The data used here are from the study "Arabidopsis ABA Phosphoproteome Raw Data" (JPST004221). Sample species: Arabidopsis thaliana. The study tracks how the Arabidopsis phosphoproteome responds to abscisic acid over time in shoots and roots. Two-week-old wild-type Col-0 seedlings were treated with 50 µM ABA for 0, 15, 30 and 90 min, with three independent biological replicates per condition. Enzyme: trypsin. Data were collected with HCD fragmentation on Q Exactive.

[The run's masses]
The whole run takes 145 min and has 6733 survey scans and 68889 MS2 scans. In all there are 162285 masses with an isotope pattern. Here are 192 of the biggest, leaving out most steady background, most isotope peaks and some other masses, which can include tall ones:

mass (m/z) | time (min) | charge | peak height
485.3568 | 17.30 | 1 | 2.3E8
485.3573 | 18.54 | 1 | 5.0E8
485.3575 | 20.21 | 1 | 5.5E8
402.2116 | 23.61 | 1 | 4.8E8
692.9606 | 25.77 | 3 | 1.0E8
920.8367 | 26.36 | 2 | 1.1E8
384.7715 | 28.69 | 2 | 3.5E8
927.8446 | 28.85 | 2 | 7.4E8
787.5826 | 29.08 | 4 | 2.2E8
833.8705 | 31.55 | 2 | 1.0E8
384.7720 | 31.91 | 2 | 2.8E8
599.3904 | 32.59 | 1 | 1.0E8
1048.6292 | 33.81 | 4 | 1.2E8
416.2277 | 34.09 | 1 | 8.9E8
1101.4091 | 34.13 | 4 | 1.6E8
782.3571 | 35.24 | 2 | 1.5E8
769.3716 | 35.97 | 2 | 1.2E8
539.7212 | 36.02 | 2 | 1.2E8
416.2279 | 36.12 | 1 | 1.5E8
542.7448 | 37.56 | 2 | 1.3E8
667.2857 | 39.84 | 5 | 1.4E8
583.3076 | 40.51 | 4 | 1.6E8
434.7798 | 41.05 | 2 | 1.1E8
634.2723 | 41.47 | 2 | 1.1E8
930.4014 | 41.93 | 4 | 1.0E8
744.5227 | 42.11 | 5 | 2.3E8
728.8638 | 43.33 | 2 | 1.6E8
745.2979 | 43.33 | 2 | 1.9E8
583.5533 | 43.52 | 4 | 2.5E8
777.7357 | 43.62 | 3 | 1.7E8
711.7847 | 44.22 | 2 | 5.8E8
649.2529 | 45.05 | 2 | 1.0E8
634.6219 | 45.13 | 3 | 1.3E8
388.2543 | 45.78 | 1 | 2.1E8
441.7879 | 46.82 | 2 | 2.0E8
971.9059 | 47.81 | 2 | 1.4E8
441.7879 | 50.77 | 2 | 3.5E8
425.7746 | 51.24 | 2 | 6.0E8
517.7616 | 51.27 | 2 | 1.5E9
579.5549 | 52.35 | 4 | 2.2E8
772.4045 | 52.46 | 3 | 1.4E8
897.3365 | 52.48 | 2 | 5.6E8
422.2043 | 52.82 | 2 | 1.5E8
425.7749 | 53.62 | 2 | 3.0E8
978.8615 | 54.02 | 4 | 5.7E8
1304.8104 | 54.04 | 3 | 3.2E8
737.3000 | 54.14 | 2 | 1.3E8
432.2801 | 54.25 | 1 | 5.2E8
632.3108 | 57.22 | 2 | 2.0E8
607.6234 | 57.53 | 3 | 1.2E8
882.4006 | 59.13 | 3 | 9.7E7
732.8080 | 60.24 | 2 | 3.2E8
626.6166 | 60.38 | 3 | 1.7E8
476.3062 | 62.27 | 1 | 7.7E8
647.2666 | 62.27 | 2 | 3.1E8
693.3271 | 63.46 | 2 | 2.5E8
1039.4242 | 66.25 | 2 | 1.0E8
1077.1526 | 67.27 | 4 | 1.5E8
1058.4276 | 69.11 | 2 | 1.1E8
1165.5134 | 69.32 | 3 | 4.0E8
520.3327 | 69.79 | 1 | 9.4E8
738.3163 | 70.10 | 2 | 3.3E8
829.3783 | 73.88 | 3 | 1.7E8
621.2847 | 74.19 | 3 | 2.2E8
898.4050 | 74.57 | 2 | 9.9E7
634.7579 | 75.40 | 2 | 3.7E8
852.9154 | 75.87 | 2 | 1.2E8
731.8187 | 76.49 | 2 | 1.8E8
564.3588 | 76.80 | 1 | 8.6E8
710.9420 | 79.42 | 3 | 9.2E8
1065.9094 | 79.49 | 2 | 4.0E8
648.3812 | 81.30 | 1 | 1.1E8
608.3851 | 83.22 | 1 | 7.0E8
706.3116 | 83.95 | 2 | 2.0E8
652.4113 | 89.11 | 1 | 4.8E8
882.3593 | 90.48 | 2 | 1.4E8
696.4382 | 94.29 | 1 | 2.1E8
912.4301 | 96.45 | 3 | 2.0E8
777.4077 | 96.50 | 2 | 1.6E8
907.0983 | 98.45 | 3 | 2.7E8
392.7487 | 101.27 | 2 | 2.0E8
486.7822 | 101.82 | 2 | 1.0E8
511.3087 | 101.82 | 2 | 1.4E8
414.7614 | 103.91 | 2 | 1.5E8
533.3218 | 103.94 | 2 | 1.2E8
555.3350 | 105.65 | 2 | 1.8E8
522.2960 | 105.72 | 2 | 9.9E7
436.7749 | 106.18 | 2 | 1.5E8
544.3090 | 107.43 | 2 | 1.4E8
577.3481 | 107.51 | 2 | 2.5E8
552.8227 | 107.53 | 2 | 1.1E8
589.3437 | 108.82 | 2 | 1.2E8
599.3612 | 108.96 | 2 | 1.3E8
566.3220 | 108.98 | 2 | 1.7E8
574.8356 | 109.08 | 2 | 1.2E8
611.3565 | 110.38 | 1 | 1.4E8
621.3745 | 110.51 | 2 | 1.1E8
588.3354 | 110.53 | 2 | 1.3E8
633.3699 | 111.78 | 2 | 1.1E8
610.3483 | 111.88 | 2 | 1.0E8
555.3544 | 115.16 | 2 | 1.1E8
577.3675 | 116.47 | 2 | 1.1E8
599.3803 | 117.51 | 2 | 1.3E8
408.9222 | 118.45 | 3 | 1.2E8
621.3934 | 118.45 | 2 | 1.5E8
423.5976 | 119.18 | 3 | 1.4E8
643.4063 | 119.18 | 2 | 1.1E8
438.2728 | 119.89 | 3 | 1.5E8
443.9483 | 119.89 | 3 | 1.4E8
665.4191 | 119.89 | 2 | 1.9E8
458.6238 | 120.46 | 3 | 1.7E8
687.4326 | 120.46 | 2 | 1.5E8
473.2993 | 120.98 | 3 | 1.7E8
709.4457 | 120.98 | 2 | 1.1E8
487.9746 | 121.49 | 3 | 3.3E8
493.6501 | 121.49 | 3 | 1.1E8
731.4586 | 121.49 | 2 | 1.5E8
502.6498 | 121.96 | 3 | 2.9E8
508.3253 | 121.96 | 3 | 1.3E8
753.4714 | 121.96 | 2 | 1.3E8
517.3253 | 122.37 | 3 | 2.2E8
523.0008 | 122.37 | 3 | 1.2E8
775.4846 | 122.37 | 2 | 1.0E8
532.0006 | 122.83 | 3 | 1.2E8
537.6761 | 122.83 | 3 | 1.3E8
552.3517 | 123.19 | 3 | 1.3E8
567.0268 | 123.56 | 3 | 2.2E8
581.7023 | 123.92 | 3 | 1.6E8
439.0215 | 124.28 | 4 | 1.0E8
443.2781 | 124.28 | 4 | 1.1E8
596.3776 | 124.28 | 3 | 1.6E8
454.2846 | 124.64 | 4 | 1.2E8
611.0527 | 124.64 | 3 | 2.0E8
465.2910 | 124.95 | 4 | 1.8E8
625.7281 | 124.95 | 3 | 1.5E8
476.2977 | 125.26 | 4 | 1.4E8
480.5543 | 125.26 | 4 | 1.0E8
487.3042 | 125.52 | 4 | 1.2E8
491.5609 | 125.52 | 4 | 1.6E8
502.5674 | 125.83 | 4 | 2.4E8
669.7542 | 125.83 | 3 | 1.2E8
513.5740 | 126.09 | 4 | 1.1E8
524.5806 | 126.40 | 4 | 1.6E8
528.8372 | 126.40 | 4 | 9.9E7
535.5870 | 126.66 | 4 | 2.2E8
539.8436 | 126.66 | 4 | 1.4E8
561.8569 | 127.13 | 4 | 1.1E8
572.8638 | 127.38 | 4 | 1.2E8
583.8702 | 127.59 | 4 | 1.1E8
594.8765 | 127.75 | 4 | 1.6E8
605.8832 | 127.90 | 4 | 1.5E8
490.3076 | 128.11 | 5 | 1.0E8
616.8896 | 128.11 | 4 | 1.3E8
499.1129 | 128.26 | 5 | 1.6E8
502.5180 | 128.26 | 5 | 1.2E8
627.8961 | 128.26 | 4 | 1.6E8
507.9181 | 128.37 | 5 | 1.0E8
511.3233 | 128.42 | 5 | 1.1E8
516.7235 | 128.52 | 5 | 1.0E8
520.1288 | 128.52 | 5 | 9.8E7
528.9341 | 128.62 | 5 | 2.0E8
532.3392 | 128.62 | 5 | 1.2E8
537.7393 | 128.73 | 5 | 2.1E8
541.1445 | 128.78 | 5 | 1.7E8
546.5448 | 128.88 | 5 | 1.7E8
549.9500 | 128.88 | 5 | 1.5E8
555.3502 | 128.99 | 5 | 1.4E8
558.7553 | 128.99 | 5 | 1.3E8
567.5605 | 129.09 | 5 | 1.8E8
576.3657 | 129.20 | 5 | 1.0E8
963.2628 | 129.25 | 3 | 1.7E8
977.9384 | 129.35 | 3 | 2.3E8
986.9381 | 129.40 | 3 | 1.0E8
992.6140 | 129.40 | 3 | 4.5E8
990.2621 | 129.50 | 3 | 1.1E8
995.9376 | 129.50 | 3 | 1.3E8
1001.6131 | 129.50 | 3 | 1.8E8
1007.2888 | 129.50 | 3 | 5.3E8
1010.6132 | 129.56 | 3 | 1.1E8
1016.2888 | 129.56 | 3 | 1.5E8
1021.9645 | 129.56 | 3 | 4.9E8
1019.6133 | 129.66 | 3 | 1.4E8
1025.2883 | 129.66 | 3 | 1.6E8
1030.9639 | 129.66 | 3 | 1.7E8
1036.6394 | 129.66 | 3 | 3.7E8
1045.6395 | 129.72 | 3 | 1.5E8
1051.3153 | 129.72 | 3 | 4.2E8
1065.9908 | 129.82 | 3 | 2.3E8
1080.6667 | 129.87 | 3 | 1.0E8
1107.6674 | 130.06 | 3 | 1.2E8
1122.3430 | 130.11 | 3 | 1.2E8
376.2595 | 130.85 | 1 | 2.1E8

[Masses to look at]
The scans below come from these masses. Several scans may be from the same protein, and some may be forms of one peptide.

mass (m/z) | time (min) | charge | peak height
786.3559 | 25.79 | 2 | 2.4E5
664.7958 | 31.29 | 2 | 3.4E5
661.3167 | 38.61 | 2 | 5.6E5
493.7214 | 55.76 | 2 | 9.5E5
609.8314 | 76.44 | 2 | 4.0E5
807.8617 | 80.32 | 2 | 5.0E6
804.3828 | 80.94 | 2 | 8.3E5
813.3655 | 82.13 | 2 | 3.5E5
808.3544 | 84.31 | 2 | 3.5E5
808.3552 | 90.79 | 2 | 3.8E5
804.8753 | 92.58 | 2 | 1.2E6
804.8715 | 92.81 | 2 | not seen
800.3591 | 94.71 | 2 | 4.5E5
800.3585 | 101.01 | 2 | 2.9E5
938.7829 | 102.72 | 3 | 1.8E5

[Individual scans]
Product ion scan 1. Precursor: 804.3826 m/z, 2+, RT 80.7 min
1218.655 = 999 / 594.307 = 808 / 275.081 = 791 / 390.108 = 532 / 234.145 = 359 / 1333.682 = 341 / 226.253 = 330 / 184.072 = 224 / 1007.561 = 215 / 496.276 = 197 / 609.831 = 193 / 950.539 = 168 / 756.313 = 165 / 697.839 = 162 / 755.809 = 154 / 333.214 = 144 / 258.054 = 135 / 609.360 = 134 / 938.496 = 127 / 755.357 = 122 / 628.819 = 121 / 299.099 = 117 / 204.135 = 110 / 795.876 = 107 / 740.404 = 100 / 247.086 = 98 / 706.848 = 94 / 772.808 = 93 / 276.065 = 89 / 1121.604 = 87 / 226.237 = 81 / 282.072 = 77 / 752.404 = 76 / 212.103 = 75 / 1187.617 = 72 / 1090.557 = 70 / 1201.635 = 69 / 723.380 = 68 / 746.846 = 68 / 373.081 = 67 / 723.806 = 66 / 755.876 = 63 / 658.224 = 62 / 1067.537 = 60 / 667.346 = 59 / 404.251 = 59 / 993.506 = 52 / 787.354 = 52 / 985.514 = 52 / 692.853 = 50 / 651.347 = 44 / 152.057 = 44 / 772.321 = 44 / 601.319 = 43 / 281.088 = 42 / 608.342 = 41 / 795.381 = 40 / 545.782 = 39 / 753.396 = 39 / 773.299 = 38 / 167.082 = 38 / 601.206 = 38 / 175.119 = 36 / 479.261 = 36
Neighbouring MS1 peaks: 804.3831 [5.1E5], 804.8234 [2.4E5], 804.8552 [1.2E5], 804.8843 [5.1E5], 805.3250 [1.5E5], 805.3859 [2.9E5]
Hits:
1. NC[Carbamidomethyl]DPNGPLMLYVSK (prob. 99%)
From: Elongation factor 2 (LOS1, Q9ASR1)
Identified fragments: 212.103 [PN internal], 234.145 [y2], 247.086 [a2], 258.054 [b2-NH3], 275.081 [b2], 276.065 [C[Carbamidomethyl]D internal], 333.214 [y3], 373.081 [b3-NH3], 390.108 [b3], 479.261 [PNGPL internal], 496.276 [y4], 601.206 [b5], 601.319 [y11-NH3++], 609.360 [y5], 609.831 [y11++], 658.224 [b6], 667.346 [y12++], 723.380 [y6-NH3], 740.404 [y6], 795.381 [parent-H2O++], 795.876 [parent-NH3++], 950.539 [y8], 1007.561 [y9], 1121.604 [y10], 1201.635 [y11-NH3], 1218.655 [y11], 1333.682 [y12]

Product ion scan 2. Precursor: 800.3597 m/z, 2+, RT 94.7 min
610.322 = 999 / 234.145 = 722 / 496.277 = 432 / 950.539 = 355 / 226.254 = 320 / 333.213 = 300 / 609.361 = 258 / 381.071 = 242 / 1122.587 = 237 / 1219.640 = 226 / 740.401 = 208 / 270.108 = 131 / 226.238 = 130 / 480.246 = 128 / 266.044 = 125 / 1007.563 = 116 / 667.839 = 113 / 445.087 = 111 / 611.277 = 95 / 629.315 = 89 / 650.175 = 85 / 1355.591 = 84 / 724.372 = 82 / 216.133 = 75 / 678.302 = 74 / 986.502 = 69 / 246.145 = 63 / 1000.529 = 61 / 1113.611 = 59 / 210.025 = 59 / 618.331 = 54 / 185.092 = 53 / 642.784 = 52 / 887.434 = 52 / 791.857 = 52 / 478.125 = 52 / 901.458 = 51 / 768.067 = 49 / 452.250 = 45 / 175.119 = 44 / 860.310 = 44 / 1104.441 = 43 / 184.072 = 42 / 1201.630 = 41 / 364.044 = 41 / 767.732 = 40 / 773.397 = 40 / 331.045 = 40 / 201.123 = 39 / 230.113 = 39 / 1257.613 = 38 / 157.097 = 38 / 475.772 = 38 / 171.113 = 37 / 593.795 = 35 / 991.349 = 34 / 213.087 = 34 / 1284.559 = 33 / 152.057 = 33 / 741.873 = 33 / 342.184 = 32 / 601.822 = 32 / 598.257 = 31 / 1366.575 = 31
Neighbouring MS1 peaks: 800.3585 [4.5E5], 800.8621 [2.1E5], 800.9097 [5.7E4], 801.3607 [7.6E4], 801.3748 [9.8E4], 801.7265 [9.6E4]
Hits:
1. NC[Trioxidation]DPDGPLMLYVSK (prob. 90%)
From: Elongation factor 2 (LOS1, Q9ASR1) (or a close relative)
Identified fragments: 185.092 [DP-CO internal], 213.087 [DP internal], 216.133 [y2-H2O], 234.145 [y2], 266.044 [b2], 270.108 [PDG internal], 333.213 [y3], 342.184 [PLM internal], 364.044 [b3-NH3], 381.071 [b3], 475.772 [y8++], 478.125 [b4], 480.246 [PDGPL internal], 496.277 [y4], 609.361 [y5], 610.322 [y11++], 618.331 [PLMLY internal], 650.175 [b6], 667.839 [y12++], 740.401 [y6], 860.310 [b8], 950.539 [y8], 991.349 [b9], 1007.563 [y9], 1104.441 [b10], 1122.587 [y10], 1201.630 [y11-H2O], 1219.640 [y11], 1366.575 [b12]

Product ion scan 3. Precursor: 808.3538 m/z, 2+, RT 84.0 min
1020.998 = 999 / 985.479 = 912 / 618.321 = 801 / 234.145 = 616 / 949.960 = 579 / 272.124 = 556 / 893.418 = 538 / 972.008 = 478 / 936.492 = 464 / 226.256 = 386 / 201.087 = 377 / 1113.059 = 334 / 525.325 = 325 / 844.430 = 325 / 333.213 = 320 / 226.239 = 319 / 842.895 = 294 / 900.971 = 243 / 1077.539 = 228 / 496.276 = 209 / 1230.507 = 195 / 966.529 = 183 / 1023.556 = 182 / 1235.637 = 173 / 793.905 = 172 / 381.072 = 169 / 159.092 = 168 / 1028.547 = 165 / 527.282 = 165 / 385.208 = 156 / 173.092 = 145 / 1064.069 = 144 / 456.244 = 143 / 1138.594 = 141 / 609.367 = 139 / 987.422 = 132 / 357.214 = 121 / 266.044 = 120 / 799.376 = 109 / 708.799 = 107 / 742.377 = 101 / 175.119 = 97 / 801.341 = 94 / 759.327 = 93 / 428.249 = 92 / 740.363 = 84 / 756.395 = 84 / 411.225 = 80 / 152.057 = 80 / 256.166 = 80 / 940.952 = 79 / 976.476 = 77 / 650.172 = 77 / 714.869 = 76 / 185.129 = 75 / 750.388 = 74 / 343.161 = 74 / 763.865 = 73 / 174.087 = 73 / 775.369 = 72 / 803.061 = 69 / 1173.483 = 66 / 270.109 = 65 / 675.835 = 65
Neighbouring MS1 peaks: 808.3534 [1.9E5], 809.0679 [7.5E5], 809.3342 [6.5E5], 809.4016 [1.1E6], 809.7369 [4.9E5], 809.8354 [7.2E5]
Compared with scan 2, the neutral mass is about 15.99 Da heavier. Shared peaks include that scan's b2, b3, b6, y2, y3 and y4. Shifted by that mass, divided by the ion's charge: that scan's y6 to 756.395, y8 to 966.529, y9 to 1023.556, y11 to 1235.637, y11++ to 618.321.
Hits:
1. NC[Trioxidation]DPDGPLM[Oxidation]LYVSK (prob. 90%)
From: Elongation factor 2 (LOS1, Q9ASR1) (or a close relative)
Identified fragments: 234.145 [y2], 266.044 [b2], 270.109 [PDG internal], 333.213 [y3], 381.072 [b3], 496.276 [y4], 618.321 [y11++], 650.172 [b6], 675.835 [y12++], 756.395 [y6], 966.529 [y8], 1023.556 [y9], 1235.637 [y11]

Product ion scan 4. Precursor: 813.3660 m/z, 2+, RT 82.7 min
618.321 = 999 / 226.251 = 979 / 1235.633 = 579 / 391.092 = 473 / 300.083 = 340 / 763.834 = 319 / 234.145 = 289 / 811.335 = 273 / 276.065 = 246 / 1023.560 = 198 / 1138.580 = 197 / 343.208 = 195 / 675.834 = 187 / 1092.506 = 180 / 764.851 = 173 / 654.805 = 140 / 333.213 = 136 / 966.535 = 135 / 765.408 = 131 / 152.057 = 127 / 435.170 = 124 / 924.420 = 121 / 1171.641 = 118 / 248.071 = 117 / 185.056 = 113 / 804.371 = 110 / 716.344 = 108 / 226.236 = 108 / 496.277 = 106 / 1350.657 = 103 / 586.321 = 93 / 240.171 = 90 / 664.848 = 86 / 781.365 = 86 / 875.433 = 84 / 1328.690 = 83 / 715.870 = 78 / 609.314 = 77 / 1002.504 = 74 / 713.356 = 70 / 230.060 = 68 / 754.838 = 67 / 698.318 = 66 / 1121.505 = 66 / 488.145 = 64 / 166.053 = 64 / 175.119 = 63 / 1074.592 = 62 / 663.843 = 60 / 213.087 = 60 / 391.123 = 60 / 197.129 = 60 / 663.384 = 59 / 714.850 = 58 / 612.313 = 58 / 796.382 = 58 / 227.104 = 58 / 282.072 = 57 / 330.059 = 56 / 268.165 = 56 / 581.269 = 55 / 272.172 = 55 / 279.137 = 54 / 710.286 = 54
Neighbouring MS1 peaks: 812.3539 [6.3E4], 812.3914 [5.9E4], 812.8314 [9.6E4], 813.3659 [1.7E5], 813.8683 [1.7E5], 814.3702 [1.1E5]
Compared with scan 3, the neutral mass is about 10.02 Da heavier. Shared peaks include scan 3's y2, y3, y4, y8, y9, y11, y11++ and y12++. Shifted by that mass: scan 3's b2 to 276.065, b3 to 391.092.
Hits:
1. N[Deamidated]C[Carbamidomethyl]DPDGPLM[Oxidation]LYVSK (prob. 99%)
From: Elongation factor 2 (LOS1, Q9ASR1) (or a close relative)
Identified fragments: 213.087 [DP internal], 234.145 [y2], 248.071 [a2], 268.165 [GPL internal], 276.065 [b2], 333.213 [y3], 391.092 [b3], 488.145 [b4], 496.277 [y4], 586.321 [y11-CH4SO++], 609.314 [y11-H2O++], 618.321 [y11++], 675.834 [y12++], 781.365 [parent-CH4SO++], 966.535 [y8], 1023.560 [y9], 1138.580 [y10], 1171.641 [y11-CH4SO], 1235.633 [y11], 1350.657 [y12]

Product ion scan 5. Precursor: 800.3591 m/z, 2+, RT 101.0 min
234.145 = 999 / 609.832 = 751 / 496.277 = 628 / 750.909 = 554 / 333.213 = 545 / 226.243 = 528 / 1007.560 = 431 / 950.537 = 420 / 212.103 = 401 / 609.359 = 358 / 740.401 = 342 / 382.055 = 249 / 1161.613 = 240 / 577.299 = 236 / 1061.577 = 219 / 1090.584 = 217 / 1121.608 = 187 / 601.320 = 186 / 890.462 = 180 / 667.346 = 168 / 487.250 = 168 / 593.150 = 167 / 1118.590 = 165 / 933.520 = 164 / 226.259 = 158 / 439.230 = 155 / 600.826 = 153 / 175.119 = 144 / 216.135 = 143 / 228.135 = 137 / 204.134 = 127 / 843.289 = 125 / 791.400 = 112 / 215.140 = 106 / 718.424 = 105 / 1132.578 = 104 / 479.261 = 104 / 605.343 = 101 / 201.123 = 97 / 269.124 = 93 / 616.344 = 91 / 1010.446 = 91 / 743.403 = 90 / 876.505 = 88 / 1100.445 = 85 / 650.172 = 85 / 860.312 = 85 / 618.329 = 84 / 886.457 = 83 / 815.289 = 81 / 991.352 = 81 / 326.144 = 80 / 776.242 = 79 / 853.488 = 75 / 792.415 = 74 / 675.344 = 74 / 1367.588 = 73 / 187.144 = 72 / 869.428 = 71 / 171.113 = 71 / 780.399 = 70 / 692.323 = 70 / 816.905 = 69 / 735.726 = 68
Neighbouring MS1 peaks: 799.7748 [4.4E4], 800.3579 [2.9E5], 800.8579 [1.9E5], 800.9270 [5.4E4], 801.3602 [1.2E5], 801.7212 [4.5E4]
Same precursor as scan 2, but 6 min later. The peaks in common include scan 2's b9, y2, y3, y4, y5, y6, y8 and y9.
Hits:
1. NC[Trioxidation]DPDGPLMLYVSK (prob. 85%)
From: Elongation factor 2 (LOS1, Q9ASR1) (or a close relative)
Identified fragments: 216.135 [y2-H2O], 234.145 [y2], 333.213 [y3], 496.277 [y4], 593.150 [b5], 601.320 [y11-H2O++], 609.359 [y5], 618.329 [PLMLY internal], 650.172 [b6], 740.401 [y6], 843.289 [b8-NH3], 853.488 [y7], 860.312 [b8], 933.520 [y8-NH3], 950.537 [y8], 991.352 [b9], 1007.560 [y9]

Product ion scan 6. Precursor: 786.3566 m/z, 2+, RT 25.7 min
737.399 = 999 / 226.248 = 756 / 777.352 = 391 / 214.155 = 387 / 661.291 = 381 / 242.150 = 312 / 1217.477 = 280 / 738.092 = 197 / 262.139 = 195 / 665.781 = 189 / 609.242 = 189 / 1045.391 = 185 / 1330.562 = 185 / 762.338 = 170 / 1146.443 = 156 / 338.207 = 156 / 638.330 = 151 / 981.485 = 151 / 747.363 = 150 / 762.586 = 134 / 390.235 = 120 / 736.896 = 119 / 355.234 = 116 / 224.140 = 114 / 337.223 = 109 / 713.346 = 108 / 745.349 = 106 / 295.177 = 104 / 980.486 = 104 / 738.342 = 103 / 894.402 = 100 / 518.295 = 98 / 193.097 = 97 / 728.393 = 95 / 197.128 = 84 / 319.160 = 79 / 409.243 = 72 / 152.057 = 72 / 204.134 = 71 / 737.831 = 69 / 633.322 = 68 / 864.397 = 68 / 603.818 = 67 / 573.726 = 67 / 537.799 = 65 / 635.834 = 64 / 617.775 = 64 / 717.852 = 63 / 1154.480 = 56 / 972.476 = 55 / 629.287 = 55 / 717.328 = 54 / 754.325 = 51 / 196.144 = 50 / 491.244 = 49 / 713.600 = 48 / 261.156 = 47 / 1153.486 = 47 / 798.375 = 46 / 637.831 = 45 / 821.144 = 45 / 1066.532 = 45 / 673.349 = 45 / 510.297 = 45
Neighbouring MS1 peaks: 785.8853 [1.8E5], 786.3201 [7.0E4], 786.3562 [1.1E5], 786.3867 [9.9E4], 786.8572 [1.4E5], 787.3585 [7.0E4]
Hits:
1. QIIATC[Trioxidation]M[Oxidation]NDQKDK (prob. 90%)
From: Elongation factor 2 (LOS1, Q9ASR1)
Identified fragments: 214.155 [a2], 224.140 [b2-H2O], 242.150 [b2], 262.139 [y2], 337.223 [b3-H2O], 338.207 [b3-NH3], 355.234 [b3], 390.235 [y3], 409.243 [b4-NH3], 510.297 [b5-NH3], 518.295 [y4], 573.726 [y9++], 609.242 [y10++], 633.322 [y5], 661.291 [b6-NH3], 665.781 [y11++], 747.363 [y6], 777.352 [parent-H2O++], 894.402 [y7], 1045.391 [y8], 1146.443 [y9], 1153.486 [y10-CH4SO], 1154.480 [y10-CH4SO isotope], 1217.477 [y10], 1330.562 [y11]

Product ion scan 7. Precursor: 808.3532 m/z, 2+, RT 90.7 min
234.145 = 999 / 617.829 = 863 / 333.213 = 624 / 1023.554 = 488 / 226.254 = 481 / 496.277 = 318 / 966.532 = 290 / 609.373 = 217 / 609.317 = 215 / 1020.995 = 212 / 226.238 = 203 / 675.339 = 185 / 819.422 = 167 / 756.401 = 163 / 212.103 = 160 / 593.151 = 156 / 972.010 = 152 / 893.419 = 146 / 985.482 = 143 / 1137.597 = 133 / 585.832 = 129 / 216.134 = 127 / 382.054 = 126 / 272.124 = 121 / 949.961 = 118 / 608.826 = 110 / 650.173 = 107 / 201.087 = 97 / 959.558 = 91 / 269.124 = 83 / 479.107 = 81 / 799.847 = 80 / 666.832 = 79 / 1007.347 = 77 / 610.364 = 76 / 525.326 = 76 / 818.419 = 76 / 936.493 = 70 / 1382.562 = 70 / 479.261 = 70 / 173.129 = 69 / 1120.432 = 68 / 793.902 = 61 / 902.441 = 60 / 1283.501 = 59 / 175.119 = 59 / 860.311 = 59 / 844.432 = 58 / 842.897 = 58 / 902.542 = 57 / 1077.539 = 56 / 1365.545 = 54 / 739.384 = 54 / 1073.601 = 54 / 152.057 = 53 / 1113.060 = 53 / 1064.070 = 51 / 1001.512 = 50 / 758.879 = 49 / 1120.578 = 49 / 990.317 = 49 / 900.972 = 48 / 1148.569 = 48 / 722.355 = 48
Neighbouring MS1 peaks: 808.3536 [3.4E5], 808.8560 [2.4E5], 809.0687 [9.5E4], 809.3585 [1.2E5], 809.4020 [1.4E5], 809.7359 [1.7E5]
Same precursor as scan 3, but 7 min later. The peaks in common include that scan's b6, y2, y3, y4, y6, y8 and y9.
Hits:
1. NC[Trioxidation]DPDGPLM[Oxidation]LYVSK (prob. 85%)
From: Elongation factor 2 (LOS1, Q9ASR1) (or a close relative)
Identified fragments: 216.134 [y2-H2O], 234.145 [y2], 333.213 [y3], 479.107 [C[Trioxidation]DPD internal], 496.277 [y4], 593.151 [b5], 609.317 [y11-H2O++], 650.173 [b6], 666.832 [y12-H2O++], 756.401 [y6], 799.847 [parent-NH3++], 860.311 [b8], 959.558 [y9-CH4SO], 966.532 [y8], 990.317 [b9-NH3], 1007.347 [b9], 1023.554 [y9], 1120.432 [b10], 1120.578 [y10-H2O], 1283.501 [b11], 1365.545 [b12-NH3], 1382.562 [b12]

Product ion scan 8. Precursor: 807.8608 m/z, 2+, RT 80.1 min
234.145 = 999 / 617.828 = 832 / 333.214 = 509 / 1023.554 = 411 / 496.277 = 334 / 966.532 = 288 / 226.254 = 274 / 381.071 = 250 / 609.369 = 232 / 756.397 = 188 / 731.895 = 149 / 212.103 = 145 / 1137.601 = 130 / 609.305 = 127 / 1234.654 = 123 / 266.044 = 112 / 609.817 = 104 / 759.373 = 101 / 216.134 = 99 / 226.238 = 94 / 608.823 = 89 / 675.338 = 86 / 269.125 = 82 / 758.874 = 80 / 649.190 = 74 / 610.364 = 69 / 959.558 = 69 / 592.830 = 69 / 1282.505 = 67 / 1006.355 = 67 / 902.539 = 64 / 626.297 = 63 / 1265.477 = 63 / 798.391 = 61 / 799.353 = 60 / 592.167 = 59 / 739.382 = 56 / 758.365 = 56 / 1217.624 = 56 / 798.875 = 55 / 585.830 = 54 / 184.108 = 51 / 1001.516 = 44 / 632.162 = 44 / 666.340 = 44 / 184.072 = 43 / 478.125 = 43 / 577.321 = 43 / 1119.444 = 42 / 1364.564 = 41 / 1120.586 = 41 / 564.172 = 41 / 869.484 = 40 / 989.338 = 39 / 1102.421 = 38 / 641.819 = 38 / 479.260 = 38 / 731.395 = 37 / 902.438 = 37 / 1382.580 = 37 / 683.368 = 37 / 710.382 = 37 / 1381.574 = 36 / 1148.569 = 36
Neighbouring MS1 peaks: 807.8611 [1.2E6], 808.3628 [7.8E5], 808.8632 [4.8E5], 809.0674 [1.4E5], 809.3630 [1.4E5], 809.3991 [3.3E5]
Compared with scan 1, this peptide measures about 6.96 Da heavier. Shared peaks include scan 1's y2, y3 and y4.
Hits:
1. NC[Trioxidation]DPNGPLM[Oxidation]LYVSK (prob. 90%)
From: Elongation factor 2 (LOS1, Q9ASR1)
Identified fragments: 184.108 [PN-CO internal], 212.103 [PN internal], 216.134 [y2-H2O], 234.145 [y2], 266.044 [b2], 269.125 [PNG internal], 333.214 [y3], 381.071 [b3], 478.125 [b4], 479.260 [PNGPL internal], 496.277 [y4], 564.172 [a5], 585.830 [y11-CH4SO++], 592.167 [b5], 608.823 [y11-H2O++], 617.828 [y11++], 626.297 [PNGPLM[Oxidation] internal], 632.162 [b6-NH3], 649.190 [b6], 666.340 [y12-H2O++], 675.338 [y12++], 756.397 [y6], 799.353 [parent-NH3++], 869.484 [y7], 902.539 [y8-CH4SO], 959.558 [y9-CH4SO], 966.532 [y8], 989.338 [b9-NH3], 1006.355 [b9], 1023.554 [y9], 1102.421 [b10-NH3], 1119.444 [b10], 1137.601 [y10], 1217.624 [y11-NH3], 1234.654 [y11], 1265.477 [b11-NH3], 1282.505 [b11], 1381.574 [b12], 1382.580 [b12 isotope]

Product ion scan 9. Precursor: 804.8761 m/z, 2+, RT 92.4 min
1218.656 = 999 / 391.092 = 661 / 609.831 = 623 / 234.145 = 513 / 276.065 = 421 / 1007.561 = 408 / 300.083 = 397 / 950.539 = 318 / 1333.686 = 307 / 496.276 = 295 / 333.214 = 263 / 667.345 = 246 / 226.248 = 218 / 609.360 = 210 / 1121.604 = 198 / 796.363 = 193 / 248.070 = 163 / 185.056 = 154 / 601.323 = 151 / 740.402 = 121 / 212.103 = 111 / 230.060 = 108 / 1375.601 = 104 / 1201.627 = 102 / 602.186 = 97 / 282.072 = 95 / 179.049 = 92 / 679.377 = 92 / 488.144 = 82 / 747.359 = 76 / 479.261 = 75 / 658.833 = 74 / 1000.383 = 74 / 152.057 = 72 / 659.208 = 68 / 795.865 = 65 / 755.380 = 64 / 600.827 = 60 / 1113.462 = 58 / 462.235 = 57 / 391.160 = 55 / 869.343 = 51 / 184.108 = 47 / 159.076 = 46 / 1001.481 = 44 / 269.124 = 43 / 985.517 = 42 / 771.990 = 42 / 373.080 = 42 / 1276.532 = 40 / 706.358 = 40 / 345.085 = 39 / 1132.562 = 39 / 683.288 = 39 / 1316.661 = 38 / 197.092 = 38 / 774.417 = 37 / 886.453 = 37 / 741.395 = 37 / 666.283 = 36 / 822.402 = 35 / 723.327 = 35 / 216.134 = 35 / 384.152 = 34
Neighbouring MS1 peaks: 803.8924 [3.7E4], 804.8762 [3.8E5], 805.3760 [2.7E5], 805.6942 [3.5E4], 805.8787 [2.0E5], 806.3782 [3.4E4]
Hits:
1. NC[Carbamidomethyl]DPNGPLMLYVSK with an M+1 precursor (prob. 70%)
2. NC[Carbamidomethyl]DPDGPLMLYVSK (prob. 20%)
More than one sequence is compatible with the scan.
From: Elongation factor 2 (LOS1, Q9ASR1), if the peptide is right
Identified fragments for the first candidate: 184.108 [PN-CO internal], 212.103 [PN internal], 216.134 [y2-H2O], 234.145 [y2], 248.070 [C[Carbamidomethyl]D-CO internal], 269.124 [PNG internal], 276.065 [C[Carbamidomethyl]D internal], 333.214 [y3], 373.080 [b3-NH3], 384.152 [DPNG internal], 479.261 [PNGPL internal], 496.276 [y4], 600.827 [y11-H2O++], 601.323 [y11-NH3++], 609.360 [y5], 609.831 [y11++], 658.833 [y12-NH3++], 667.345 [y12++], 740.402 [y6], 747.359 [y13++], 795.865 [parent-NH3++], 796.363 [parent-NH3++ isotope], 950.539 [y8], 1007.561 [y9], 1121.604 [y10], 1201.627 [y11-NH3], 1218.656 [y11], 1316.661 [y12-NH3], 1333.686 [y12]

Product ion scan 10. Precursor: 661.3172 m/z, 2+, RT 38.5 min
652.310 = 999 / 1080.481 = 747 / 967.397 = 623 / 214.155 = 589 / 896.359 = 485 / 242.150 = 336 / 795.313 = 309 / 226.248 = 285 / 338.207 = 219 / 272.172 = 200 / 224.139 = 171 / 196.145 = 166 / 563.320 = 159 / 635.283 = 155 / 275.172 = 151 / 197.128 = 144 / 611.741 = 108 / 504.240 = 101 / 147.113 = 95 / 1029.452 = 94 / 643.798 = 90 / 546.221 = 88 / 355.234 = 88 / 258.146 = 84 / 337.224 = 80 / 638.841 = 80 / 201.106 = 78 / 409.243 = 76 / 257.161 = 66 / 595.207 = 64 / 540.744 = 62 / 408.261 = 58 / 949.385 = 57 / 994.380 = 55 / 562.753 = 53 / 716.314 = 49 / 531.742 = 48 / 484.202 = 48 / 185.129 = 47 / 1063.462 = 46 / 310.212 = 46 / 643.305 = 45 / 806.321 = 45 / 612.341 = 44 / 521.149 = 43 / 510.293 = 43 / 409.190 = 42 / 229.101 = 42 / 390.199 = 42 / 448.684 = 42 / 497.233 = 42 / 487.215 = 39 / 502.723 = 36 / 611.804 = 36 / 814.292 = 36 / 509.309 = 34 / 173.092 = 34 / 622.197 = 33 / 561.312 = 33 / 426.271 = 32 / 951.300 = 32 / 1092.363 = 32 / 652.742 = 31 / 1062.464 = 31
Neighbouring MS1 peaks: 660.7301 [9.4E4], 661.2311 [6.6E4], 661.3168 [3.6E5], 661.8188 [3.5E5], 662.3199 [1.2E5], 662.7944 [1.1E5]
Against scan 6, this peptide measures about 250.08 Da lighter. The peaks in common include scan 6's b2 and b3. Shifted by that mass, divided by the ion's charge: scan 6's y8 to 795.313 (y6 here), y9 to 896.359 (y7 here), y9++ to 448.684 (y7++ here), y10 to 967.397 (y8 here), y10++ to 484.202 (y8++ here).
Hits:
1. QIIATC[Carbamidomethyl]MNDQK (prob. 99%)
From: Elongation factor 2 (LOS1, Q9ASR1)
Identified fragments: 147.113 [y1], 173.092 [AT internal], 185.129 [IA internal], 214.155 [a2], 224.139 [b2-H2O], 242.150 [b2], 257.161 [y2-H2O], 258.146 [y2-NH3], 275.172 [y2], 337.224 [b3-H2O], 338.207 [b3-NH3], 355.234 [b3], 390.199 [y3], 408.261 [b4-H2O], 409.243 [b4-NH3], 426.271 [b4], 448.684 [y7++], 484.202 [y8++], 487.215 [y4-NH3], 504.240 [y4], 509.309 [b5-H2O], 510.293 [b5-NH3], 521.149 [C[Carbamidomethyl]MND internal], 531.742 [y9-H2O++], 540.744 [y9++], 635.283 [y5], 652.310 [parent-H2O++], 795.313 [y6], 896.359 [y7], 949.385 [y8-H2O], 967.397 [y8], 1029.452 [b9-H2O], 1062.464 [y9-H2O], 1063.462 [y9-NH3], 1080.481 [y9]

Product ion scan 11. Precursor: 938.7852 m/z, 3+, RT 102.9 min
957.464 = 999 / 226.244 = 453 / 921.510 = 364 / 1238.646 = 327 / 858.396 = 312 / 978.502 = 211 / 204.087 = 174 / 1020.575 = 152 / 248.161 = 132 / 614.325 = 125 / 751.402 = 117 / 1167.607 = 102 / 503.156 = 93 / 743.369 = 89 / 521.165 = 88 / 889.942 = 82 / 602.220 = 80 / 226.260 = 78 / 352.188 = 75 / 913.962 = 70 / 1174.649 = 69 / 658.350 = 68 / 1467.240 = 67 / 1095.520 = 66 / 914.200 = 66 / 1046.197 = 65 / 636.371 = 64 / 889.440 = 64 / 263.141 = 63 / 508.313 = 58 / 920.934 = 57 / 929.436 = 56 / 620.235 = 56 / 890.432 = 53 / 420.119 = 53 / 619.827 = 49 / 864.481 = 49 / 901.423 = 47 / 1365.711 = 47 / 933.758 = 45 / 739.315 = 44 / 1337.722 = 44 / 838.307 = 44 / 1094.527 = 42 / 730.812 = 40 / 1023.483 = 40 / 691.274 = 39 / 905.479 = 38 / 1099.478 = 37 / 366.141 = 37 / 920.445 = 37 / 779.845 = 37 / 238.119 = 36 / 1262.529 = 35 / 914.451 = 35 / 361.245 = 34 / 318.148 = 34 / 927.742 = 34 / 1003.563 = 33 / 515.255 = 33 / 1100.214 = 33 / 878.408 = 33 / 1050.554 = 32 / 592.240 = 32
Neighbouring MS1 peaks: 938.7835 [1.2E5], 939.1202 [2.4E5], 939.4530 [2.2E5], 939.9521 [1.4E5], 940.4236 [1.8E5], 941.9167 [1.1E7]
Hits:
1. RQETVEDVPC[Trioxidation]GNTVAM[Oxidation]VGLDQFITK (prob. 85%)
From: Elongation factor 2 (LOS1, Q9ASR1)
Identified fragments: 248.161 [y2], 318.148 [VAM[Oxidation] internal], 361.245 [y3], 420.119 [PC[Trioxidation]GN internal], 508.313 [y4], 515.255 [b4], 521.165 [PC[Trioxidation]GNT internal], 614.325 [b5], 619.827 [y11++], 620.235 [PC[Trioxidation]GNTV internal], 636.371 [y5], 739.315 [b13++], 743.369 [b6], 751.402 [y6], 779.845 [b14-H2O++], 858.396 [b7], 864.481 [y7], 920.934 [y17-NH3++], 921.510 [y8], 929.436 [y17++], 957.464 [b8], 1020.575 [y9], 1167.607 [y10], 1174.649 [y11-CH4SO], 1238.646 [y11], 1262.529 [b11], 1337.722 [y12]

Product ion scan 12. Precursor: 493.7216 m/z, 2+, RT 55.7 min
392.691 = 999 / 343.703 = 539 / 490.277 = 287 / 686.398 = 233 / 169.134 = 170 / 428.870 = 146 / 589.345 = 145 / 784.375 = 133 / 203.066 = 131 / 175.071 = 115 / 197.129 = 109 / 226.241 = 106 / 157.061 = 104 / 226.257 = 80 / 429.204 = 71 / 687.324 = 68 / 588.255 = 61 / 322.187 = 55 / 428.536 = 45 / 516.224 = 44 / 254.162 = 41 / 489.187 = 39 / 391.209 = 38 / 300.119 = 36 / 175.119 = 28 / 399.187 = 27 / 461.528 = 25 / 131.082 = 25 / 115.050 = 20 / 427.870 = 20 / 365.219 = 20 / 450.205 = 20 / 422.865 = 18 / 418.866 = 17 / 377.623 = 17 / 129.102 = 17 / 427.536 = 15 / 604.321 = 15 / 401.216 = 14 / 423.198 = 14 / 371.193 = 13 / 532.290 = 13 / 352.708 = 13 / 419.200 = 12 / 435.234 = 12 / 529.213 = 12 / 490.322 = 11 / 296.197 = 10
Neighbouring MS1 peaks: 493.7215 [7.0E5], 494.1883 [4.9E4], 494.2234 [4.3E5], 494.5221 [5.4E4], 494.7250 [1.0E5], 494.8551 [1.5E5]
Hits:
1. SDPVVS[Phospho]FR (prob. 99%)
From: Elongation factor 2 (LOS1, Q9ASR1)
Identified fragments: 169.134 [PV-CO internal], 175.071 [a2], 175.119 [y1], 197.129 [PV internal], 203.066 [b2], 296.197 [PVV internal], 300.119 [b3], 322.187 [y2], 343.703 [y6-H3PO4++], 371.193 [a4], 391.209 [y3-H3PO4], 392.691 [y6++], 399.187 [b4], 401.216 [y7-H3PO4++], 450.205 [y7++], 489.187 [y3], 490.277 [y4-H3PO4], 588.255 [y4], 589.345 [y5-H3PO4], 686.398 [y6-H3PO4], 687.324 [y5], 784.375 [y6]

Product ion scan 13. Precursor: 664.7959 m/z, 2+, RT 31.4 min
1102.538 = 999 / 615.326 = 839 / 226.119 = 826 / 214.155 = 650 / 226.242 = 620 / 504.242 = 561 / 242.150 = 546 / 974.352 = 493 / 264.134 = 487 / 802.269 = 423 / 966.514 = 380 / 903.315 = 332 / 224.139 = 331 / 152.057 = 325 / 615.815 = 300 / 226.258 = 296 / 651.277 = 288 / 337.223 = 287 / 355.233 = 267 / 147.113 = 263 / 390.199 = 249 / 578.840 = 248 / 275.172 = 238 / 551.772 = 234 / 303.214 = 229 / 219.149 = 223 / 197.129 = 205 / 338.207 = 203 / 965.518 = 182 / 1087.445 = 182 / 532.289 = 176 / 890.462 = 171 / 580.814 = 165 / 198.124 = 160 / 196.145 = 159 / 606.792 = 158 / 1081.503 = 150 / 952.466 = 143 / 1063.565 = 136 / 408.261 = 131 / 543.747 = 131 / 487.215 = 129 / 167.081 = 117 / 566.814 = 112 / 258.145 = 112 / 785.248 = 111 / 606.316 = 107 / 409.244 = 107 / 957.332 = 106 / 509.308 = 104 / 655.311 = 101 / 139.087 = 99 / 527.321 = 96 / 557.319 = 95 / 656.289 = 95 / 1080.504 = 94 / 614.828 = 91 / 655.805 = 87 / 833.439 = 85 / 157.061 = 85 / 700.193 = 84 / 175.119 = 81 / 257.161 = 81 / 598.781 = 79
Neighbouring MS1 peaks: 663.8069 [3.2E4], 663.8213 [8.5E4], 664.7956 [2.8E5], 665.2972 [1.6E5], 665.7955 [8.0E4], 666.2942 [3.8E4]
Relative to scan 6, the neutral mass is about 243.12 Da lighter. The peaks in common include scan 6's b2 and b3. Moved by the same mass: that scan's y3 to 147.113 (y1 here), y4 to 275.172 (y2 here), y5 to 390.199 (y3 here), y6 to 504.242 (y4 here), y7 to 651.277 (y5 here).
Hits:
1. QIIATC[Trioxidation]M[Oxidation]NDQK (prob. 90%)
From: Elongation factor 2 (LOS1, Q9ASR1)
Identified fragments: 147.113 [y1], 214.155 [a2], 224.139 [b2-H2O], 242.150 [b2], 257.161 [y2-H2O], 258.145 [y2-NH3], 275.172 [y2], 337.223 [b3-H2O], 338.207 [b3-NH3], 355.233 [b3], 390.199 [y3], 408.261 [b4-H2O], 409.244 [b4-NH3], 487.215 [y4-NH3], 504.242 [y4], 509.308 [b5-H2O], 527.321 [b5], 651.277 [y5], 656.289 [parent-NH3++], 785.248 [y6-NH3], 802.269 [y6], 903.315 [y7], 957.332 [y8-NH3], 974.352 [y8], 1087.445 [y9]

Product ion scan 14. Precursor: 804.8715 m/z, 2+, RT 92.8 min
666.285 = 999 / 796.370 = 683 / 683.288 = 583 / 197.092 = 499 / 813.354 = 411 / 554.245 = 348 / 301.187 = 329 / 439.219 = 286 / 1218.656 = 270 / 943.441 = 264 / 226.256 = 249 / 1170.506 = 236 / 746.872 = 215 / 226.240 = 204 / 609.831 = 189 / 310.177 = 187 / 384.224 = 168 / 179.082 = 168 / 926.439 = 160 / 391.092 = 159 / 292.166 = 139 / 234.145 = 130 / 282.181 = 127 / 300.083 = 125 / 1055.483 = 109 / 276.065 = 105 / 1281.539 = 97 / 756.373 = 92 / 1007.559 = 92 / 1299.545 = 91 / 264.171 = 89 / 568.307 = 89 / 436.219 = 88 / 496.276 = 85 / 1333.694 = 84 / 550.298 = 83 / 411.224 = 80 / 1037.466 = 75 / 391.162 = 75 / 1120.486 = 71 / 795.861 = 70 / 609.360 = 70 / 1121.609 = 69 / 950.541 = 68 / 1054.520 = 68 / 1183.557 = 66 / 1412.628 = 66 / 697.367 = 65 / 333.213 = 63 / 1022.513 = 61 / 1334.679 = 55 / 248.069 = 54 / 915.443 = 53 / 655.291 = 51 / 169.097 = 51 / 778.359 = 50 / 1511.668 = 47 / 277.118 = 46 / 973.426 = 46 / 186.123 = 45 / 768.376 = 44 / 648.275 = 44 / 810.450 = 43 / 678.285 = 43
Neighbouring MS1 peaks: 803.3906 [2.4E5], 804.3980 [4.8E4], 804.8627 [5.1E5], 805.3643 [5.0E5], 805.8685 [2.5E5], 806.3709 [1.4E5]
Compared with scan 1, this peptide measures about 0.98 Da heavier. Shared peaks include scan 1's y4, y5, y8, y9, y10, y11, y11++ and y12. Moved by the same mass: that scan's b2 to 276.065, b3 to 391.092.
Hits:
1. N[Deamidated]C[Carbamidomethyl]DPNGPLMLYVSK (prob. 99%)
From: Elongation factor 2 (LOS1, Q9ASR1)
Identified fragments: 234.145 [y2], 248.069 [a2], 276.065 [b2], 333.213 [y3], 391.092 [b3], 496.276 [y4], 609.360 [y5], 609.831 [y11++], 795.861 [parent-H2O++], 950.541 [y8], 1007.559 [y9], 1121.609 [y10], 1218.656 [y11], 1333.694 [y12]

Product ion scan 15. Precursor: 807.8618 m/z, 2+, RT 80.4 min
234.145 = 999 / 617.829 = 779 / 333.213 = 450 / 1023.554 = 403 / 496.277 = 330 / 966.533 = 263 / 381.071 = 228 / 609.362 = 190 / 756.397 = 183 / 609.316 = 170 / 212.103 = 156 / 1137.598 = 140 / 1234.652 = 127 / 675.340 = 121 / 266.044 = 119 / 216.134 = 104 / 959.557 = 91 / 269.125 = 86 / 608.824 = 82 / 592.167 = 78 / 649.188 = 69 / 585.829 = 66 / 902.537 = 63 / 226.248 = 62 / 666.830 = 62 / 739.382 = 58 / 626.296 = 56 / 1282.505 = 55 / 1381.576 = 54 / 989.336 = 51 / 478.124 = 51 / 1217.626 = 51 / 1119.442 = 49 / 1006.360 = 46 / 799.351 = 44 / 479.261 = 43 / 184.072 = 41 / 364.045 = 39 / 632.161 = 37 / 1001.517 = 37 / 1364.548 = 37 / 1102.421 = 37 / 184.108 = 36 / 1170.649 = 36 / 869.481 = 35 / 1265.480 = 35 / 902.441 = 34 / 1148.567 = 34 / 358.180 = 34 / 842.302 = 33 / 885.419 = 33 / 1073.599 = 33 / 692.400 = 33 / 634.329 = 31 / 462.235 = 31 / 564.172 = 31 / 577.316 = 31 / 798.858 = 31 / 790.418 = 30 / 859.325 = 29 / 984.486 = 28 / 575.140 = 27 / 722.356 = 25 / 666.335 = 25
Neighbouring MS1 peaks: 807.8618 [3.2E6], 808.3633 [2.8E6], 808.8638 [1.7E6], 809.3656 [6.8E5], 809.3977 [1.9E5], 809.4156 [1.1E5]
Same precursor as scan 8 and at about the same time. Recurring here: scan 8's y6, y7, y8, y9, y10, y11, y11++ and y12++.
Hits:
1. NC[Trioxidation]DPNGPLM[Oxidation]LYVSK (prob. 90%)
From: Elongation factor 2 (LOS1, Q9ASR1)
Identified fragments: 184.108 [PN-CO internal], 212.103 [PN internal], 216.134 [y2-H2O], 234.145 [y2], 266.044 [b2], 269.125 [PNG internal], 333.213 [y3], 358.180 [PLM[Oxidation] internal], 364.045 [b3-NH3], 381.071 [b3], 478.124 [b4], 479.261 [PNGPL internal], 496.277 [y4], 564.172 [a5], 575.140 [b5-NH3], 585.829 [y11-CH4SO++], 592.167 [b5], 608.824 [y11-H2O++], 609.316 [y11-NH3++], 609.362 [y5], 617.829 [y11++], 626.296 [PNGPLM[Oxidation] internal], 632.161 [b6-NH3], 634.329 [PLM[Oxidation]LY internal], 649.188 [b6], 666.335 [y12-H2O++], 666.830 [y12-NH3++], 675.340 [y12++], 692.400 [y6-CH4SO], 756.397 [y6], 798.858 [parent-H2O++], 799.351 [parent-NH3++], 842.302 [b8-NH3], 859.325 [b8], 869.481 [y7], 902.537 [y8-CH4SO], 959.557 [y9-CH4SO], 966.533 [y8], 989.336 [b9-NH3], 1006.360 [b9], 1023.554 [y9], 1073.599 [y10-CH4SO], 1102.421 [b10-NH3], 1119.442 [b10], 1137.598 [y10], 1170.649 [y11-CH4SO], 1217.626 [y11-NH3], 1234.652 [y11], 1265.480 [b11-NH3], 1282.505 [b11], 1364.548 [b12-NH3], 1381.576 [b12]

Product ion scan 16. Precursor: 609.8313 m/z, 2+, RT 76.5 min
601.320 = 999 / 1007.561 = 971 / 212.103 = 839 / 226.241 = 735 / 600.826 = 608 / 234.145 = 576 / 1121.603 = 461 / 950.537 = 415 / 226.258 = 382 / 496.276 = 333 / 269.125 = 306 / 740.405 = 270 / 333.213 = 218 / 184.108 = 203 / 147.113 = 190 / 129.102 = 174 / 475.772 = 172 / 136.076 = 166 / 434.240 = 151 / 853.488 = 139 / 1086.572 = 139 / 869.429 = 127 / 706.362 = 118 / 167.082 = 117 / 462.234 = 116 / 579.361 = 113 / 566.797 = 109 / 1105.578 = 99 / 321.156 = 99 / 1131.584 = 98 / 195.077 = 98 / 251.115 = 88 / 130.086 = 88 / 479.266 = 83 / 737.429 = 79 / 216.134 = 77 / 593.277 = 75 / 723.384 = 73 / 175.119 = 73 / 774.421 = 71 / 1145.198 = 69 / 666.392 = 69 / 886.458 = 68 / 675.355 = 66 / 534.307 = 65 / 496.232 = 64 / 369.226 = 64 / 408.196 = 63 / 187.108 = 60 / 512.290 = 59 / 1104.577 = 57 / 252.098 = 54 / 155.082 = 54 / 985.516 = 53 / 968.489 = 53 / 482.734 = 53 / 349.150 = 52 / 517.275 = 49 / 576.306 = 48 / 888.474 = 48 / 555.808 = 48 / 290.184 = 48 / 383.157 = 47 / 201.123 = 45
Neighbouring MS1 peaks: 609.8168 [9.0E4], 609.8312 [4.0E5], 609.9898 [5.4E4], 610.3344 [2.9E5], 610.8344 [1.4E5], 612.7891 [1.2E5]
Relative to scan 1, this peptide measures about 389.10 Da lighter. The peaks in common include scan 1's y2, y3, y4, y6, y8, y9 and y10. Shifted by that mass: scan 1's b5 to 212.103 (b2 here), b6 to 269.125 (b3 here).
Hits:
1. PNGPLMLYVSK (prob. 99%)
From: Elongation factor 2 (LOS1, Q9ASR1)
Identified fragments: 129.102 [y1-H2O], 130.086 [y1-NH3], 136.076 [imm Y], 147.113 [y1], 155.082 [GP internal], 184.108 [a2], 187.108 [VS internal], 195.077 [b2-NH3], 212.103 [b2], 216.134 [y2-H2O], 234.145 [y2], 251.115 [b3-H2O], 252.098 [b3-NH3], 269.125 [b3], 333.213 [y3], 349.150 [b4-NH3], 408.196 [MLY internal], 462.234 [b5-NH3], 475.772 [y8++], 479.266 [b5], 496.276 [y4], 593.277 [b6-NH3], 600.826 [parent-H2O++], 601.320 [parent-NH3++], 706.362 [b7-NH3], 723.384 [b7], 740.405 [y6], 853.488 [y7], 869.429 [b8-NH3], 886.458 [b8], 950.537 [y8], 968.489 [b9-NH3], 985.516 [b9], 1007.561 [y9], 1104.577 [y10-NH3], 1121.603 [y10]

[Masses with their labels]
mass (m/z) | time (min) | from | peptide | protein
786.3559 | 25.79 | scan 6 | QIIATC[Trioxidation]M[Oxidation]NDQKDK | LOS1
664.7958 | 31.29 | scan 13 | QIIATC[Trioxidation]M[Oxidation]NDQK | LOS1
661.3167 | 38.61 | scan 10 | QIIATC[Carbamidomethyl]MNDQK | LOS1
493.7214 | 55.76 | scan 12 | SDPVVS[Phospho]FR | LOS1
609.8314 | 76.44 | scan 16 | PNGPLMLYVSK | LOS1
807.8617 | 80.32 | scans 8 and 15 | NC[Trioxidation]DPNGPLM[Oxidation]LYVSK | LOS1
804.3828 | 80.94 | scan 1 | NC[Carbamidomethyl]DPNGPLMLYVSK | LOS1
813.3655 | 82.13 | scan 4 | N[Deamidated]C[Carbamidomethyl]DPDGPLM[Oxidation]LYVSK | LOS1 (or a close relative)
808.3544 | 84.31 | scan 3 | NC[Trioxidation]DPDGPLM[Oxidation]LYVSK | LOS1 (or a close relative)
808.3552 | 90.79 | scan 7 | NC[Trioxidation]DPDGPLM[Oxidation]LYVSK | LOS1 (or a close relative)
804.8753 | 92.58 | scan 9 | NC[Carbamidomethyl]DPNGPLMLYVSK with an M+1 precursor (uncertain) | LOS1, if the peptide is right
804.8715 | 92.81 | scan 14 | N[Deamidated]C[Carbamidomethyl]DPNGPLMLYVSK | LOS1
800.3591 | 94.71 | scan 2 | NC[Trioxidation]DPDGPLMLYVSK | LOS1 (or a close relative)
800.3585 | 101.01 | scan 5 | NC[Trioxidation]DPDGPLMLYVSK | LOS1 (or a close relative)
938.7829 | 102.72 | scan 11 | RQETVEDVPC[Trioxidation]GNTVAM[Oxidation]VGLDQFITK | LOS1

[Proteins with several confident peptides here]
- Scans 1, 2, 3, 4, 5, 6, 7, 8, 10, 11, 12, 13, 14, 15 and 16: 7 peptides of Elongation factor 2 (LOS1, Q9ASR1). These scans cover residues 281-293, 369-382, 439-463 and 558-565 of its 843 residues. 1 of the peptides could also come from a close relative. Scan 9 may belong here too.